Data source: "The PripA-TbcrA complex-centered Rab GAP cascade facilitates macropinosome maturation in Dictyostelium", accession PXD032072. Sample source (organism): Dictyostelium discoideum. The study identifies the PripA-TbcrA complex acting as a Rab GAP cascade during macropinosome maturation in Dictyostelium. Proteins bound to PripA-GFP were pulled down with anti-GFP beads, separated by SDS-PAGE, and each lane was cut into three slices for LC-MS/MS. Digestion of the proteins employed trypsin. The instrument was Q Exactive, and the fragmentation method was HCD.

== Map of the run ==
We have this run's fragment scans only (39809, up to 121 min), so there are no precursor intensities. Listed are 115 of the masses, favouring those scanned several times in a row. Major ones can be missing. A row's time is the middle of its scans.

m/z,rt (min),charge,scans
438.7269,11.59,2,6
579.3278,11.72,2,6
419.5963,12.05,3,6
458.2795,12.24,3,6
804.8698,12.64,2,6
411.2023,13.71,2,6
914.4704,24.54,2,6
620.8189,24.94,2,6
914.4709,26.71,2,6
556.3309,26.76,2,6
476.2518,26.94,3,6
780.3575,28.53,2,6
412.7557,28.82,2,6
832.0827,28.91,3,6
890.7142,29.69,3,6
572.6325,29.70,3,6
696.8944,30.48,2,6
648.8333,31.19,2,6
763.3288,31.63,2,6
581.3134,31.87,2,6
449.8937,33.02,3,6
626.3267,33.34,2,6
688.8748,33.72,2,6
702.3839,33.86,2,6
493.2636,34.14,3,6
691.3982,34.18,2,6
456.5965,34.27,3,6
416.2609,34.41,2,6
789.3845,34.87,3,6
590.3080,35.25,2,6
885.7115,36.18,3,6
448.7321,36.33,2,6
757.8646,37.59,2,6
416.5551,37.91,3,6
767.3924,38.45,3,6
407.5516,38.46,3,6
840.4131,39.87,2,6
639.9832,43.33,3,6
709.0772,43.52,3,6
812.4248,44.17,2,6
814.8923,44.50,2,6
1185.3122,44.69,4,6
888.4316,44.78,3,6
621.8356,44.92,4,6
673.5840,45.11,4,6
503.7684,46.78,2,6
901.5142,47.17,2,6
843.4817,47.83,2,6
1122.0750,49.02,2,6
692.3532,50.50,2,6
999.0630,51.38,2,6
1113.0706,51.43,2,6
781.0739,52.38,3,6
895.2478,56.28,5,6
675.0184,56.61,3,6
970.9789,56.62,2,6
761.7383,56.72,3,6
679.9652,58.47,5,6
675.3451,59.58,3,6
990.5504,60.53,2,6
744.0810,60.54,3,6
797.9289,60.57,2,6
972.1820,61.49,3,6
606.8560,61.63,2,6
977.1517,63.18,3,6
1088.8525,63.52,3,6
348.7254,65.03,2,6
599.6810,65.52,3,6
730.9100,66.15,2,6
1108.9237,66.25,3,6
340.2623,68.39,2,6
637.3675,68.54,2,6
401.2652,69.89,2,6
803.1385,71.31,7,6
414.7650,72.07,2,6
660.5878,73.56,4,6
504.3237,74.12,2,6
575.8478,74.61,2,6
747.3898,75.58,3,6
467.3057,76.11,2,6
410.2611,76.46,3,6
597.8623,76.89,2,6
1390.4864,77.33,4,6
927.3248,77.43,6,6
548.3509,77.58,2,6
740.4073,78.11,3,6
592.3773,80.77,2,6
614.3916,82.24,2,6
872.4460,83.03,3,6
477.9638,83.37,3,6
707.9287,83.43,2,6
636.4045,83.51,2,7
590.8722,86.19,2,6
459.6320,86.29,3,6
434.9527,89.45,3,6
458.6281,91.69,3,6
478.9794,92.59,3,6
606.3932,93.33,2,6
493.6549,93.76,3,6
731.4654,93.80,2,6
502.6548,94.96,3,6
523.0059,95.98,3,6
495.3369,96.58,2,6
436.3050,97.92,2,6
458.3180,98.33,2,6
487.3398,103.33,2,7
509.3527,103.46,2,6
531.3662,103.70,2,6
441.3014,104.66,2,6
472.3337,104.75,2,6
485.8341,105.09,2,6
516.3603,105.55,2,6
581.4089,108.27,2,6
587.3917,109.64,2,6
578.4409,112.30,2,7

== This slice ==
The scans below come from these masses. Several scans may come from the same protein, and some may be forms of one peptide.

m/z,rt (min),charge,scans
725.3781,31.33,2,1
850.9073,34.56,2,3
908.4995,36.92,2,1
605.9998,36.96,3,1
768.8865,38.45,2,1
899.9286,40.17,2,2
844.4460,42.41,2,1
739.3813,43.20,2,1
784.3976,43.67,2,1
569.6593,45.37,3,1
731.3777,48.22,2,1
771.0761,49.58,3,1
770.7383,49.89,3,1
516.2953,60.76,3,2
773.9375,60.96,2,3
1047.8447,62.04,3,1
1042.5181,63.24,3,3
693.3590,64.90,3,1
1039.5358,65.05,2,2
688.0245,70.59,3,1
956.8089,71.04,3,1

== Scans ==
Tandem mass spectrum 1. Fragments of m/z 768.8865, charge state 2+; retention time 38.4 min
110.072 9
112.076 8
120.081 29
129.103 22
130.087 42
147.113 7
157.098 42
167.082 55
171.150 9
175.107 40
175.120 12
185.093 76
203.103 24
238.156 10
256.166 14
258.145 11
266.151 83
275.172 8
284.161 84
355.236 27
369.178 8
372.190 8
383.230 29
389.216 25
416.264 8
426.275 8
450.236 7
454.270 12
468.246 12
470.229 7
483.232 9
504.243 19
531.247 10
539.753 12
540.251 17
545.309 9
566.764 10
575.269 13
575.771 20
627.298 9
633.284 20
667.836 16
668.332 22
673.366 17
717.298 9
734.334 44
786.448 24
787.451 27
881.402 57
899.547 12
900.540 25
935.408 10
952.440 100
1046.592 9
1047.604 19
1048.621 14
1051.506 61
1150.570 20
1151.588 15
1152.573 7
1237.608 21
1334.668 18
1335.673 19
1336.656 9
Peak assignments: 120.081 F immonium, 129.103 y1-H2O, 130.087 y1-NH3, 147.113 y1, 175.107 a2, 185.093 b2-H2O, 203.103 b2, 258.145 y2-NH3, 266.151 PSV-H2O internal, 275.172 y2, 284.161 PSV internal, 369.178 b4-H2O, 372.190 y3-NH3, 383.230 PSVV internal, 389.216 y3, 454.270 PSVVA internal, 468.246 b5-H2O, 504.243 y4, 633.284 y5, 667.836 y12++, 668.332 y12++ 13C, 734.334 y6, 881.402 y7, 935.408 y8-NH3, 952.440 y8, 1051.506 y9, 1150.570 y10, 1237.608 y11, 1334.668 y12, 1335.673 y12 13C
Potential peptides:
1. TTPSVVAFTEDNQK	99%

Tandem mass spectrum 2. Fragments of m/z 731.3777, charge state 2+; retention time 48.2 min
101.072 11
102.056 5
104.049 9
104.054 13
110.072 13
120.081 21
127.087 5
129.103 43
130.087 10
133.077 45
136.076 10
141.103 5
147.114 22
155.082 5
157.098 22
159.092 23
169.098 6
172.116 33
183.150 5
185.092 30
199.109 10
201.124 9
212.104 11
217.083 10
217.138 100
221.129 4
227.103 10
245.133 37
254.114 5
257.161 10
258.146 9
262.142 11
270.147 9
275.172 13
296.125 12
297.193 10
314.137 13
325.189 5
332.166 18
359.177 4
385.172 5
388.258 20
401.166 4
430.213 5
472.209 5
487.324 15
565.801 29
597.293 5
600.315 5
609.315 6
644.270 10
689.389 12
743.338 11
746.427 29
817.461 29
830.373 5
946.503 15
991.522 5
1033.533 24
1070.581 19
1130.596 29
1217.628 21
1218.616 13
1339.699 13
Peak assignments: 101.072 Q immonium, 102.056 E immonium, 104.054 M immonium, 129.103 y1-H2O, 130.087 y1-NH3, 147.114 y1, 157.098 SP-CO internal, 185.092 SP internal, 201.124 IS internal, 217.083 SE internal, 217.138 a2, 245.133 b2, 257.161 y2-H2O, 258.146 y2-NH3, 275.172 y2, 296.125 PSE-H2O internal, 314.137 PSE internal, 332.166 b3, 359.177 GAMV internal, 385.172 PSEA internal, 388.258 y3, 401.166 SPSE internal, 487.324 y4, 565.801 y11++, 600.315 y12-H2O++, 609.315 y12++, 746.427 y7, 817.461 y8, 946.503 y9, 1033.533 y10, 1130.596 y11, 1217.628 y12
Potential peptides:
1. MISPSEAGAMVLQK	99%

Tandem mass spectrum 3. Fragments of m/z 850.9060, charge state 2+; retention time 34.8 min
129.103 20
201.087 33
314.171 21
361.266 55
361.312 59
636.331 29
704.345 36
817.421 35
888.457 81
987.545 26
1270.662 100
Peak assignments: 129.103 y1-H2O, 704.345 y5, 817.421 y6, 888.457 y7, 987.545 y8, 1270.662 y11
Potential peptides:
1. DSNNPADVAIHEYQK	90%

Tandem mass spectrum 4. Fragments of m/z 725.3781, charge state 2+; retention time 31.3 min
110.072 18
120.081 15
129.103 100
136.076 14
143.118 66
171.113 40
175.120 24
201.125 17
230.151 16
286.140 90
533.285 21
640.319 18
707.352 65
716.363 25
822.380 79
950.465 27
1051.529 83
Peak assignments: 143.118 a2, 171.113 b2, 175.120 y1, 230.151 TK internal, 286.140 b3, 640.319 y11++, 707.352 y6, 716.363 precursor-H2O++, 822.380 y7, 950.465 y8, 1051.529 y9
Potential peptides:
1. GIDLTKDTMATQR	99%

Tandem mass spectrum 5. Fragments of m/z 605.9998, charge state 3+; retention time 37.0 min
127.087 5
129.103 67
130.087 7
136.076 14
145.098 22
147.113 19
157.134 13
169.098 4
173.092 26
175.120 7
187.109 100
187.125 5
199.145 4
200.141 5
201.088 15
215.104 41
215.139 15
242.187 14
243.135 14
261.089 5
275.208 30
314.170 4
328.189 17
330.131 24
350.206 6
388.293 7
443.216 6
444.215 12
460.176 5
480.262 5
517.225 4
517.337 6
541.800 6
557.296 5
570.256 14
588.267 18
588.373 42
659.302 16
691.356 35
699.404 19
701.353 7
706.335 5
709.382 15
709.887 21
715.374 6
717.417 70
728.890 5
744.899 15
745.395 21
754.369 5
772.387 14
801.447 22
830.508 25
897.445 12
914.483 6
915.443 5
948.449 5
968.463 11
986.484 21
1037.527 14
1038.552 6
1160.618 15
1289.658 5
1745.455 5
Peak assignments: 129.103 y1-H2O, 130.087 y1-NH3, 147.113 y1, 173.092 EA-CO internal, 187.109 a2, 200.141 AK internal, 201.088 EA internal, 215.104 b2, 215.139 IE-CO internal, 242.187 IK internal, 243.135 IE internal, 275.208 y2, 314.170 AIE internal, 328.189 b3, 330.131 EAE internal, 350.206 y6-H2O++, 388.293 y3, 443.216 IEAE internal, 517.337 y4, 588.373 y5, 699.404 y6-H2O, 706.335 b14-NH3++, 709.382 y13++, 709.887 y13++ 13C, 717.417 y6, 744.899 y14++, 745.395 y14++ 13C, 754.369 b7-NH3, 801.447 y15++, 830.508 y7, 897.445 b9-H2O, 915.443 b9, 968.463 b10-H2O, 986.484 b10, 1160.618 y11, 1289.658 y12
Potential peptides:
1. DVLAKEDGSAIEAEIKK	99%

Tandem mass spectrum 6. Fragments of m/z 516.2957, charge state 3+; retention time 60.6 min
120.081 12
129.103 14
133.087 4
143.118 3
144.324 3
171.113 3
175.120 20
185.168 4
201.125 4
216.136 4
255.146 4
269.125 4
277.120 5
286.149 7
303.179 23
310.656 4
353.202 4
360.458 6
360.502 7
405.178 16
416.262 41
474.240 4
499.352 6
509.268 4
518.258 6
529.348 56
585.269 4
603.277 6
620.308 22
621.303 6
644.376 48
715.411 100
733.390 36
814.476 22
Peak assignments: 120.081 F immonium, 143.118 VA-CO internal, 171.113 VA internal, 175.120 y1, 216.136 b2, 277.120 FE internal, 286.149 y2-NH3, 303.179 y2, 310.656 b5++, 405.178 FEQ internal, 416.262 y3, 474.240 b4-H2O, 529.348 y4, 603.277 b5-NH3, 620.308 b5, 644.376 y5, 715.411 y6, 733.390 b6, 814.476 y7
Potential peptides:
1. SKFEQLVADLIQR	99%

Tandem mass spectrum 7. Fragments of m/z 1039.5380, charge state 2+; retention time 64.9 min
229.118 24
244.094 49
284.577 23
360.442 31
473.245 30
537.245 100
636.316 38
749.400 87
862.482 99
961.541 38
Peak assignments: 229.118 EV internal, 244.094 b3, 473.245 y5-CH4SO, 537.245 y5, 636.316 y6, 749.400 y7, 862.482 y8, 961.541 y9
Potential peptides:
1. DAGLSTSEINEVILVGGM(ox)TR	90%

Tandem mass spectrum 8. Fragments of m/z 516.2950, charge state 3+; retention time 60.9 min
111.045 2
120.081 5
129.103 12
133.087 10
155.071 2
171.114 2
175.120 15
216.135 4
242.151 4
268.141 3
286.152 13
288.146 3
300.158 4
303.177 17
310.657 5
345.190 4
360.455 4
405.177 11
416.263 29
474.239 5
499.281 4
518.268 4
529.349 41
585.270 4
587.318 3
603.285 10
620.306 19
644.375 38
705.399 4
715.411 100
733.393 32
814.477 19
The same precursor as scan 6 and at about the same time. Recurring here: scan 6's b6, y1, y2, y3, y4, y5, y6 and y7.
Peak assignments: 120.081 F immonium, 171.114 VA internal, 175.120 y1, 216.135 b2, 242.151 QL internal, 286.152 y2-NH3, 300.158 ADL internal, 303.177 y2, 310.657 b5++, 345.190 b3-H2O, 405.177 FEQ internal, 416.263 y3, 474.239 b4-H2O, 529.349 y4, 603.285 b5-NH3, 620.306 b5, 644.375 y5, 705.399 a6, 715.411 y6, 733.393 b6, 814.477 y7
Potential peptides:
1. SKFEQLVADLIQR	99%

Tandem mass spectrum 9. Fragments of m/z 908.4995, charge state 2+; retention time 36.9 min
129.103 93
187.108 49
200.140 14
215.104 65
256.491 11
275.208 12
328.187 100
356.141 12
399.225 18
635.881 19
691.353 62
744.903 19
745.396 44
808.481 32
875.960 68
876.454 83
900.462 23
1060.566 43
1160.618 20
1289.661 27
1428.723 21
Same neutral mass as scan 5, in a different charge state and at about the same time. The peaks in common include scan 5's b2, b3, y2, y11, y12 and y14++.
Peak assignments: 129.103 y1-H2O, 187.108 a2, 215.104 b2, 275.208 y2, 328.187 b3, 399.225 b4, 744.903 y14++, 1160.618 y11, 1289.661 y12
Potential peptides:
1. DVLAKEDGSAIEAEIKK	90%

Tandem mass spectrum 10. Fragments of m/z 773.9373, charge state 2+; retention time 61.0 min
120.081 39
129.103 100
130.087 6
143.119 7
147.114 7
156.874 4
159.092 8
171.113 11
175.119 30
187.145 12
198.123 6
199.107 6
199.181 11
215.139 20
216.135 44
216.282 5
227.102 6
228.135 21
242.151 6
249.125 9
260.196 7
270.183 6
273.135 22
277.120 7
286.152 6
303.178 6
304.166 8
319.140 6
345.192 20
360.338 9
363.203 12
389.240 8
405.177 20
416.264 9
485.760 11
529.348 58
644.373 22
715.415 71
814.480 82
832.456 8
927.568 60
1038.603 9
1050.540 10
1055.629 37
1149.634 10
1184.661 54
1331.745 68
The same neutral mass as scan 8, in a different charge state and at about the same time. Recurring here: that scan's b2, y1, y2, y3, y4, y5, y6 and y7.
Peak assignments: 120.081 F immonium, 143.119 VA-CO internal, 171.113 VA internal, 175.119 y1, 198.123 b2-H2O, 199.107 b2-NH3, 216.135 b2, 242.151 QL internal, 249.125 FE-CO internal, 277.120 FE internal, 286.152 y2-NH3, 303.178 y2, 345.192 b3-H2O, 363.203 b3, 405.177 FEQ internal, 416.264 y3, 529.348 y4, 644.373 y5, 715.415 y6, 814.480 y7, 832.456 b7, 927.568 y8, 1038.603 y9-NH3, 1055.629 y9, 1184.661 y10, 1331.745 y11
Potential peptides:
1. SKFEQLVADLIQR	99%

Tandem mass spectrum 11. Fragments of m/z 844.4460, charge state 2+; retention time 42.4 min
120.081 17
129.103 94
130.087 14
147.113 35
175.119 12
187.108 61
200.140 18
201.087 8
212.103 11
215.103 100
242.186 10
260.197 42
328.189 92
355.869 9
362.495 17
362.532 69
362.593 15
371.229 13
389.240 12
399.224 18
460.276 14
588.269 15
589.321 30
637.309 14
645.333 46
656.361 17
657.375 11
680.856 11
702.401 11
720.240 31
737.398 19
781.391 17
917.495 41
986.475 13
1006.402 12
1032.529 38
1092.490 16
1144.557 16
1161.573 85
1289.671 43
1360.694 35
Against scan 5, this peptide measures about 128.10 Da lighter. The peaks in common include scan 5's b2, b3, b10 and y1. Shifted by that mass: scan 5's y3 to 260.197 (y2 here), y4 to 389.240 (y3 here), y5 to 460.276 (y4 here), y6 to 589.321 (y5 here), y7 to 702.401 (y6 here).
Peak assignments: 129.103 y1-H2O, 130.087 y1-NH3, 147.113 y1, 187.108 a2, 200.140 AK internal, 201.087 EA internal, 215.103 b2, 242.186 y2-H2O, 260.197 y2, 328.189 b3, 371.229 y3-H2O, 389.240 y3, 399.224 b4, 460.276 y4, 589.321 y5, 645.333 y12++, 656.361 b6, 680.856 y13++, 702.401 y6, 737.398 y14++, 917.495 y9, 986.475 b10, 1032.529 y10, 1161.573 y11, 1289.671 y12, 1360.694 y13
Potential peptides:
1. DVLAKEDGSAIEAEIK	99%

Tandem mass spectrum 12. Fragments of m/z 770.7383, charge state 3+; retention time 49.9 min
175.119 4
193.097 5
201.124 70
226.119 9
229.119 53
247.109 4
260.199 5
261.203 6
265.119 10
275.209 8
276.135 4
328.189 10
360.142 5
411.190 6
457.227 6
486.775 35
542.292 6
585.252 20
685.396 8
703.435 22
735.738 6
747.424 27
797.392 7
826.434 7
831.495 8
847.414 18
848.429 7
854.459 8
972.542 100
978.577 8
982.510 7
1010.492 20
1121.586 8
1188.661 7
Peak assignments: 201.124 a2, 226.119 QP internal, 229.119 b2, 275.209 y2, 328.189 b3, 360.142 TEE internal, 457.227 b4, 486.775 y8++, 542.292 y9-NH3++, 585.252 PQTEE internal, 747.424 y6, 847.414 b7, 972.542 y8, 1010.492 b8
Potential peptides:
1. DLVEFKDYLSQPQTEEIKK	90%

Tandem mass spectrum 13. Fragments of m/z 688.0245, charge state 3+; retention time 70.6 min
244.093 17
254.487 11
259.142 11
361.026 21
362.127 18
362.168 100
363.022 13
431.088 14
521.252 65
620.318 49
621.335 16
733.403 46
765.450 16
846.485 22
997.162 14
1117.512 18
Compared with scan 7, this peptide measures about 16.01 Da lighter. The peaks in common include scan 7's b3. Shifted by that mass: scan 7's y6 to 620.318, y7 to 733.403, y8 to 846.485.
Peak assignments: 244.093 b3, 259.142 y2-NH3, 521.252 y5, 620.318 y6, 733.403 y7, 846.485 y8, 1117.512 b11
Potential peptides:
1. DAGLSTSEINEVILVGGMTR	90%

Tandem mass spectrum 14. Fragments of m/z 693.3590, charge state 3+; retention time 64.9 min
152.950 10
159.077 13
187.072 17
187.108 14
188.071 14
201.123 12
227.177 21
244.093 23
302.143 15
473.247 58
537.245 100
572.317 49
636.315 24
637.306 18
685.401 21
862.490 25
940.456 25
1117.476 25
The same neutral mass as scan 7, in a different charge state and at about the same time. Shared peaks include scan 7's b3, y5, y6 and y8.
Peak assignments: 159.077 a2, 187.072 b2, 201.123 LS internal, 227.177 IL internal, 244.093 b3, 473.247 y5-CH4SO, 537.245 y5, 572.317 y6-CH4SO, 636.315 y6, 685.401 y7-CH4SO, 862.490 y8
Potential peptides:
1. DAGLSTSEINEVILVGGM(ox)TR	90%

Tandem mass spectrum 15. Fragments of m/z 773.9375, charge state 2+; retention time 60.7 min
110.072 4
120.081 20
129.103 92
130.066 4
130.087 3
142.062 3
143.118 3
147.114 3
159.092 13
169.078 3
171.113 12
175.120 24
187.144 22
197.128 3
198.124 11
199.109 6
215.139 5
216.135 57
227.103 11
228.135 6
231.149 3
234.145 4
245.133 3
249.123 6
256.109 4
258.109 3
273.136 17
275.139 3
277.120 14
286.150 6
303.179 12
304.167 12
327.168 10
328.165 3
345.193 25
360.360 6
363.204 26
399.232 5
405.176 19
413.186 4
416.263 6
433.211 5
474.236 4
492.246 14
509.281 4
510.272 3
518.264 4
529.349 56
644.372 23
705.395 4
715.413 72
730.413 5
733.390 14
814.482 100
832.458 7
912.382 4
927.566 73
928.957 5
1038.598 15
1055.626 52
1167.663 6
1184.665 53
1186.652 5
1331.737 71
The same precursor as scan 10 and at about the same time. Recurring here: scan 10's y4, y5, y6, y7, y8, y9, y10 and y11.
Peak assignments: 120.081 F immonium, 143.118 VA-CO internal, 171.113 VA internal, 175.120 y1, 198.124 b2-H2O, 199.109 b2-NH3, 216.135 b2, 249.123 FE-CO internal, 258.109 EQ internal, 277.120 FE internal, 286.150 y2-NH3, 303.179 y2, 345.193 b3-H2O, 363.204 b3, 405.176 FEQ internal, 416.263 y3, 474.236 b4-H2O, 492.246 b4, 518.264 FEQL internal, 529.349 y4, 644.372 y5, 705.395 a6, 715.413 y6, 730.413 y12++, 733.390 b6, 814.482 y7, 832.458 b7, 927.566 y8, 1038.598 y9-NH3, 1055.626 y9, 1184.665 y10, 1331.737 y11
Potential peptides:
1. SKFEQLVADLIQR	99%

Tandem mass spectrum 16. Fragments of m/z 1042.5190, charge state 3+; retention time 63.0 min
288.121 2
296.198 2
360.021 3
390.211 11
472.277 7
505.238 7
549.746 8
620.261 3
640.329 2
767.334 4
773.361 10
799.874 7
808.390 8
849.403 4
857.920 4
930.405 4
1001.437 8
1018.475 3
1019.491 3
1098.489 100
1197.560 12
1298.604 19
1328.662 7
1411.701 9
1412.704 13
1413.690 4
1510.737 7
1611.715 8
Peak assignments: 288.121 TDA internal, 390.211 y3, 505.238 y4, 549.746 y9++, 620.261 y5, 767.334 y6, 773.361 b7-H2O, 799.874 b16-NH3++, 808.390 b16++, 849.403 b17-NH3++, 857.920 b17++, 930.405 y7, 1001.437 y8, 1018.475 b9, 1098.489 y9, 1197.560 y10, 1298.604 y11, 1328.662 b13, 1411.701 y12, 1412.704 y12 13C, 1510.737 y13
Potential peptides:
1. MKETAETNLGGPVTDAVITVPAYFDDSQR	90%

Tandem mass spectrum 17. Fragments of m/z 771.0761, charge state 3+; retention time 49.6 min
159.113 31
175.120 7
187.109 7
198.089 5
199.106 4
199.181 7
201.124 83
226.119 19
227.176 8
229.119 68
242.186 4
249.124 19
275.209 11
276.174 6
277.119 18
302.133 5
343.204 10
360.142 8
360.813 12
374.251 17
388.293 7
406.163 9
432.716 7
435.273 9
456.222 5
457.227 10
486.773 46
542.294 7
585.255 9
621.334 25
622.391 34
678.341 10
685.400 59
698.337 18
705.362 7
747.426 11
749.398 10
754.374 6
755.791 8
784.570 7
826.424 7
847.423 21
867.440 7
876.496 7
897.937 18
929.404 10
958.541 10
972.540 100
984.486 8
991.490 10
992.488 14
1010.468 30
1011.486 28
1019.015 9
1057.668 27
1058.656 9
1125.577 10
Peak assignments: 201.124 a2, 226.119 QP internal, 229.119 b2, 242.186 IK internal, 249.124 EF-CO internal, 275.209 y2, 276.174 FK internal, 277.119 EF internal, 360.142 TEE internal, 388.293 y3, 457.227 b4, 486.773 y8++, 542.294 y9-NH3++, 585.255 PQTEE internal, 698.337 PQTEEI internal, 747.426 y6, 847.423 b7, 972.540 y8
Potential peptides:
1. DLVEFKDYLSQPQTEEIKK picked at isotope +1	85%

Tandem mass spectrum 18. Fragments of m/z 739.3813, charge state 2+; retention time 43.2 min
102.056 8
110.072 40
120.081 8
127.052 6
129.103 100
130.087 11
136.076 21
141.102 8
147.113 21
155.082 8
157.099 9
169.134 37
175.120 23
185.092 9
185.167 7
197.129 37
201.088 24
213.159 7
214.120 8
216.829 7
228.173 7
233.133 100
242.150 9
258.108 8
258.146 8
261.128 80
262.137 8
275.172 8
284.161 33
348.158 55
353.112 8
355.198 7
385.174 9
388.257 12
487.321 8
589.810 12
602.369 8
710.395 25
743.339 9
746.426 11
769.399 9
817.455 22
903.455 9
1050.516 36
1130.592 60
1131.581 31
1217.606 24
Compared with scan 2, the neutral mass is about 16.01 Da heavier. Recurring here: that scan's y1, y2, y3, y4, y7, y8, y11 and y12.
Peak assignments: 102.056 E immonium, 129.103 y1-H2O, 130.087 y1-NH3, 147.113 y1, 157.099 SP-CO internal, 185.092 SP internal, 185.167 VL-CO internal, 197.129 b2-CH4SO, 201.088 EA internal, 213.159 VL internal, 233.133 a2, 242.150 LQ internal, 258.108 EAG internal, 258.146 y2-NH3, 261.128 b2, 275.172 y2, 284.161 b3-CH4SO, 348.158 b3, 385.174 PSEA internal, 388.257 y3, 487.321 y4, 746.426 y7, 817.455 y8, 1130.592 y11, 1217.606 y12
Potential peptides:
1. M(ox)ISPSEAGAMVLQK	99%

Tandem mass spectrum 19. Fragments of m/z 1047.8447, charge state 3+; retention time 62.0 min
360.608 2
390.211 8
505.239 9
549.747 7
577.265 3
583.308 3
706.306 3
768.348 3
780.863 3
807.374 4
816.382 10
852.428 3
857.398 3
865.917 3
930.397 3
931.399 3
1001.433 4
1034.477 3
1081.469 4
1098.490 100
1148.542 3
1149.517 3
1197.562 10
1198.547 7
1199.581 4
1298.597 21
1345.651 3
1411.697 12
Compared with scan 16, the neutral mass is about 15.98 Da heavier. The peaks in common include scan 16's y4, y7, y8, y9, y9++, y10, y11 and y12. Moved by the same mass, divided by the ion's charge: that scan's b16++ to 816.382, b17++ to 865.917.
Peak assignments: 390.211 y3, 505.239 y4, 549.747 y9++, 577.265 b5, 583.308 PVTDAV internal, 706.306 b6, 780.863 b15++, 807.374 b16-H2O++, 816.382 b16++, 857.398 b17-NH3++, 865.917 b17++, 930.397 y7, 931.399 y7 13C, 1001.433 y8, 1034.477 b9, 1081.469 y9-NH3, 1098.490 y9, 1148.542 b11, 1197.562 y10, 1298.597 y11, 1411.697 y12
Potential peptides:
1. M(ox)KETAETNLGGPVTDAVITVPAYFDDSQR	99%

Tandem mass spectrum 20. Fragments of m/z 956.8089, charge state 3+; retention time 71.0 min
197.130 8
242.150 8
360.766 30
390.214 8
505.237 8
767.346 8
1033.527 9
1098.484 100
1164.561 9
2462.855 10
Peak assignments: 197.130 PV internal, 390.214 y3, 505.237 y4, 767.346 y6, 1098.484 y9
Potential peptides:
1. ETAETNLGGPVTDAVITVPAYFDDSQR picked at isotope +2	60%

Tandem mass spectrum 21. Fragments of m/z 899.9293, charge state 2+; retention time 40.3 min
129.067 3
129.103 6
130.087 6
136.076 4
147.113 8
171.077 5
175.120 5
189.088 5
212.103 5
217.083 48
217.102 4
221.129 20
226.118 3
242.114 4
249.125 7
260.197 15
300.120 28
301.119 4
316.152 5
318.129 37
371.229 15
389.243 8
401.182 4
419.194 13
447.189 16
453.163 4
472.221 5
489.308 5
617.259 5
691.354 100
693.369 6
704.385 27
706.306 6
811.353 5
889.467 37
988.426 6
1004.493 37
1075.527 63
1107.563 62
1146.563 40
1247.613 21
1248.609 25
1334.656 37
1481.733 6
Peak assignments: 129.103 y1-H2O, 130.087 y1-NH3, 147.113 y1, 189.088 a2, 217.083 b2, 221.129 TF-CO internal, 249.125 TF internal, 260.197 y2, 300.120 b3-H2O, 316.152 SEV internal, 318.129 b3, 371.229 y3-H2O, 389.243 y3, 447.189 b4-H2O, 704.385 y6, 706.306 b7-H2O, 889.467 y8, 1004.493 y9, 1075.527 y10, 1146.563 y11, 1247.613 y12, 1248.609 y12 13C, 1334.656 y13, 1481.733 y14
Potential peptides:
1. TDTFSTAADGQSEVEIK	99%

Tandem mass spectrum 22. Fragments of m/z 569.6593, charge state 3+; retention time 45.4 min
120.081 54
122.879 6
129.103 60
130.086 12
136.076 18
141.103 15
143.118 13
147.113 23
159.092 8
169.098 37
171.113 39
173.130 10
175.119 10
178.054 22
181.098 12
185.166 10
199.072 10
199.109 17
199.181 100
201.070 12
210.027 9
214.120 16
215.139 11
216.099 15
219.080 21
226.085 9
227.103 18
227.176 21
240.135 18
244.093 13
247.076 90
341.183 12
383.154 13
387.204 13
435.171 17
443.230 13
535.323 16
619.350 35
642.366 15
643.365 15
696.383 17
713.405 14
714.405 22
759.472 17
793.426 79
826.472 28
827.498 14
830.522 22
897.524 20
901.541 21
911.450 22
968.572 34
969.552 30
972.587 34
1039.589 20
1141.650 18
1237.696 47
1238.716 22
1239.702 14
Peak assignments: 120.081 F immonium, 129.103 y1-H2O, 130.086 y1-NH3, 136.076 Y immonium, 147.113 y1, 199.181 a2, 214.120 AAA internal, 227.176 b2, 341.183 PTAA internal, 619.350 y12++, 642.366 y5, 696.383 y6-NH3, 713.405 y6, 826.472 y7, 897.524 y8, 968.572 y9, 1039.589 y10, 1237.696 y12
Potential peptides:
1. IINEPTAAALAYGFKK	99%

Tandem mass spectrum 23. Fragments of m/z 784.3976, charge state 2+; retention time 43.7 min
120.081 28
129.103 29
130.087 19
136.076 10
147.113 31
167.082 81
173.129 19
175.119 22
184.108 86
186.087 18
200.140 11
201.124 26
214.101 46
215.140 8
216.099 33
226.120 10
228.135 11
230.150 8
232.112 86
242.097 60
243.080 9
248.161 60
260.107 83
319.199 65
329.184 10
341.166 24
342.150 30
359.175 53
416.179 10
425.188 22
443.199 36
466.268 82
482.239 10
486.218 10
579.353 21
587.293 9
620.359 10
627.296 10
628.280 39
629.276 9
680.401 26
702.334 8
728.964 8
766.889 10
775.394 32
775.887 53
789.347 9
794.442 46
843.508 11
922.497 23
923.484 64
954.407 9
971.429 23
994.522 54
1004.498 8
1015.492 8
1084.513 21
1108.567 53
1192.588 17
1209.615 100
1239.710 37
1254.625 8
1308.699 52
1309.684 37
Peak assignments: 120.081 F immonium, 129.103 y1-H2O, 130.087 y1-NH3, 147.113 y1, 173.129 VT-CO internal, 186.087 NA internal, 201.124 VT internal, 215.140 TL internal, 216.099 TN internal, 230.150 y2-H2O, 232.112 a2, 242.097 b2-H2O, 243.080 b2-NH3, 248.161 y2, 260.107 b2, 319.199 y3, 329.184 NTL internal, 341.166 b3-H2O, 342.150 b3-NH3, 359.175 b3, 416.179 TNAE internal, 443.199 b4-NH3, 466.268 y4, 579.353 y5, 627.296 b6-H2O, 628.280 b6-NH3, 680.401 y6, 775.394 precursor-H2O++, 775.887 precursor-NH3++, 794.442 y7, 923.484 y8, 971.429 b9-H2O, 994.522 y9, 1084.513 b10-H2O, 1108.567 y10, 1192.588 y11-NH3, 1209.615 y11
Potential peptides:
1. QMVTNAENTLFATK	99%

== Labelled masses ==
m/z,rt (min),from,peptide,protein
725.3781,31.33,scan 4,GIDLTKDTMATQR,mhsp70
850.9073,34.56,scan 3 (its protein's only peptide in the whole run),DSNNPADVAIHEYQK,DDB_G0285291 (rests on one peptide)
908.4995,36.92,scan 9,DVLAKEDGSAIEAEIKK,mhsp70
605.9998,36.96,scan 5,DVLAKEDGSAIEAEIKK,mhsp70
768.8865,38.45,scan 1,TTPSVVAFTEDNQK,mhsp70
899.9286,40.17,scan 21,TDTFSTAADGQSEVEIK,mhsp70
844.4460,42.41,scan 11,DVLAKEDGSAIEAEIK,mhsp70
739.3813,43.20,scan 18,M(ox)ISPSEAGAMVLQK,mhsp70
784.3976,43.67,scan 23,QMVTNAENTLFATK,mhsp70
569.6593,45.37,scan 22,IINEPTAAALAYGFKK,mhsp70
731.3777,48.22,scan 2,MISPSEAGAMVLQK,mhsp70
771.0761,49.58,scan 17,DLVEFKDYLSQPQTEEIKK picked at isotope +1,mhsp70
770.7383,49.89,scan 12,DLVEFKDYLSQPQTEEIKK,mhsp70
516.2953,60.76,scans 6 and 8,SKFEQLVADLIQR,mhsp70
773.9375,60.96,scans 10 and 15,SKFEQLVADLIQR,mhsp70
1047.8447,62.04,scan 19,M(ox)KETAETNLGGPVTDAVITVPAYFDDSQR,mhsp70
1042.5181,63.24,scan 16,MKETAETNLGGPVTDAVITVPAYFDDSQR,mhsp70
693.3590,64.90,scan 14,DAGLSTSEINEVILVGGM(ox)TR,mhsp70
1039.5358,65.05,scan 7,DAGLSTSEINEVILVGGM(ox)TR,mhsp70
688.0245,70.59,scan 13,DAGLSTSEINEVILVGGMTR,mhsp70
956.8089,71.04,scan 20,ETAETNLGGPVTDAVITVPAYFDDSQR picked at isotope +2 (uncertain),"mhsp70, if the peptide is right"

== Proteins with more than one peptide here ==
- Scans 1, 2, 4, 5, 6, 7, 8, 9, 10, 11, 12, 13, 14, 15, 16, 17, 18, 19, 21, 22 and 23: 12 peptides of Heat shock 70 kDa protein, mitochondrial (mhsp70, Q8I0H7). These scans cover residues 63-76, 85-98, 137-179, 196-211, 272-284, 326-338, 349-368, 446-462, 572-590 and 597-613 of its 658 residues. Scan 20 may belong here too.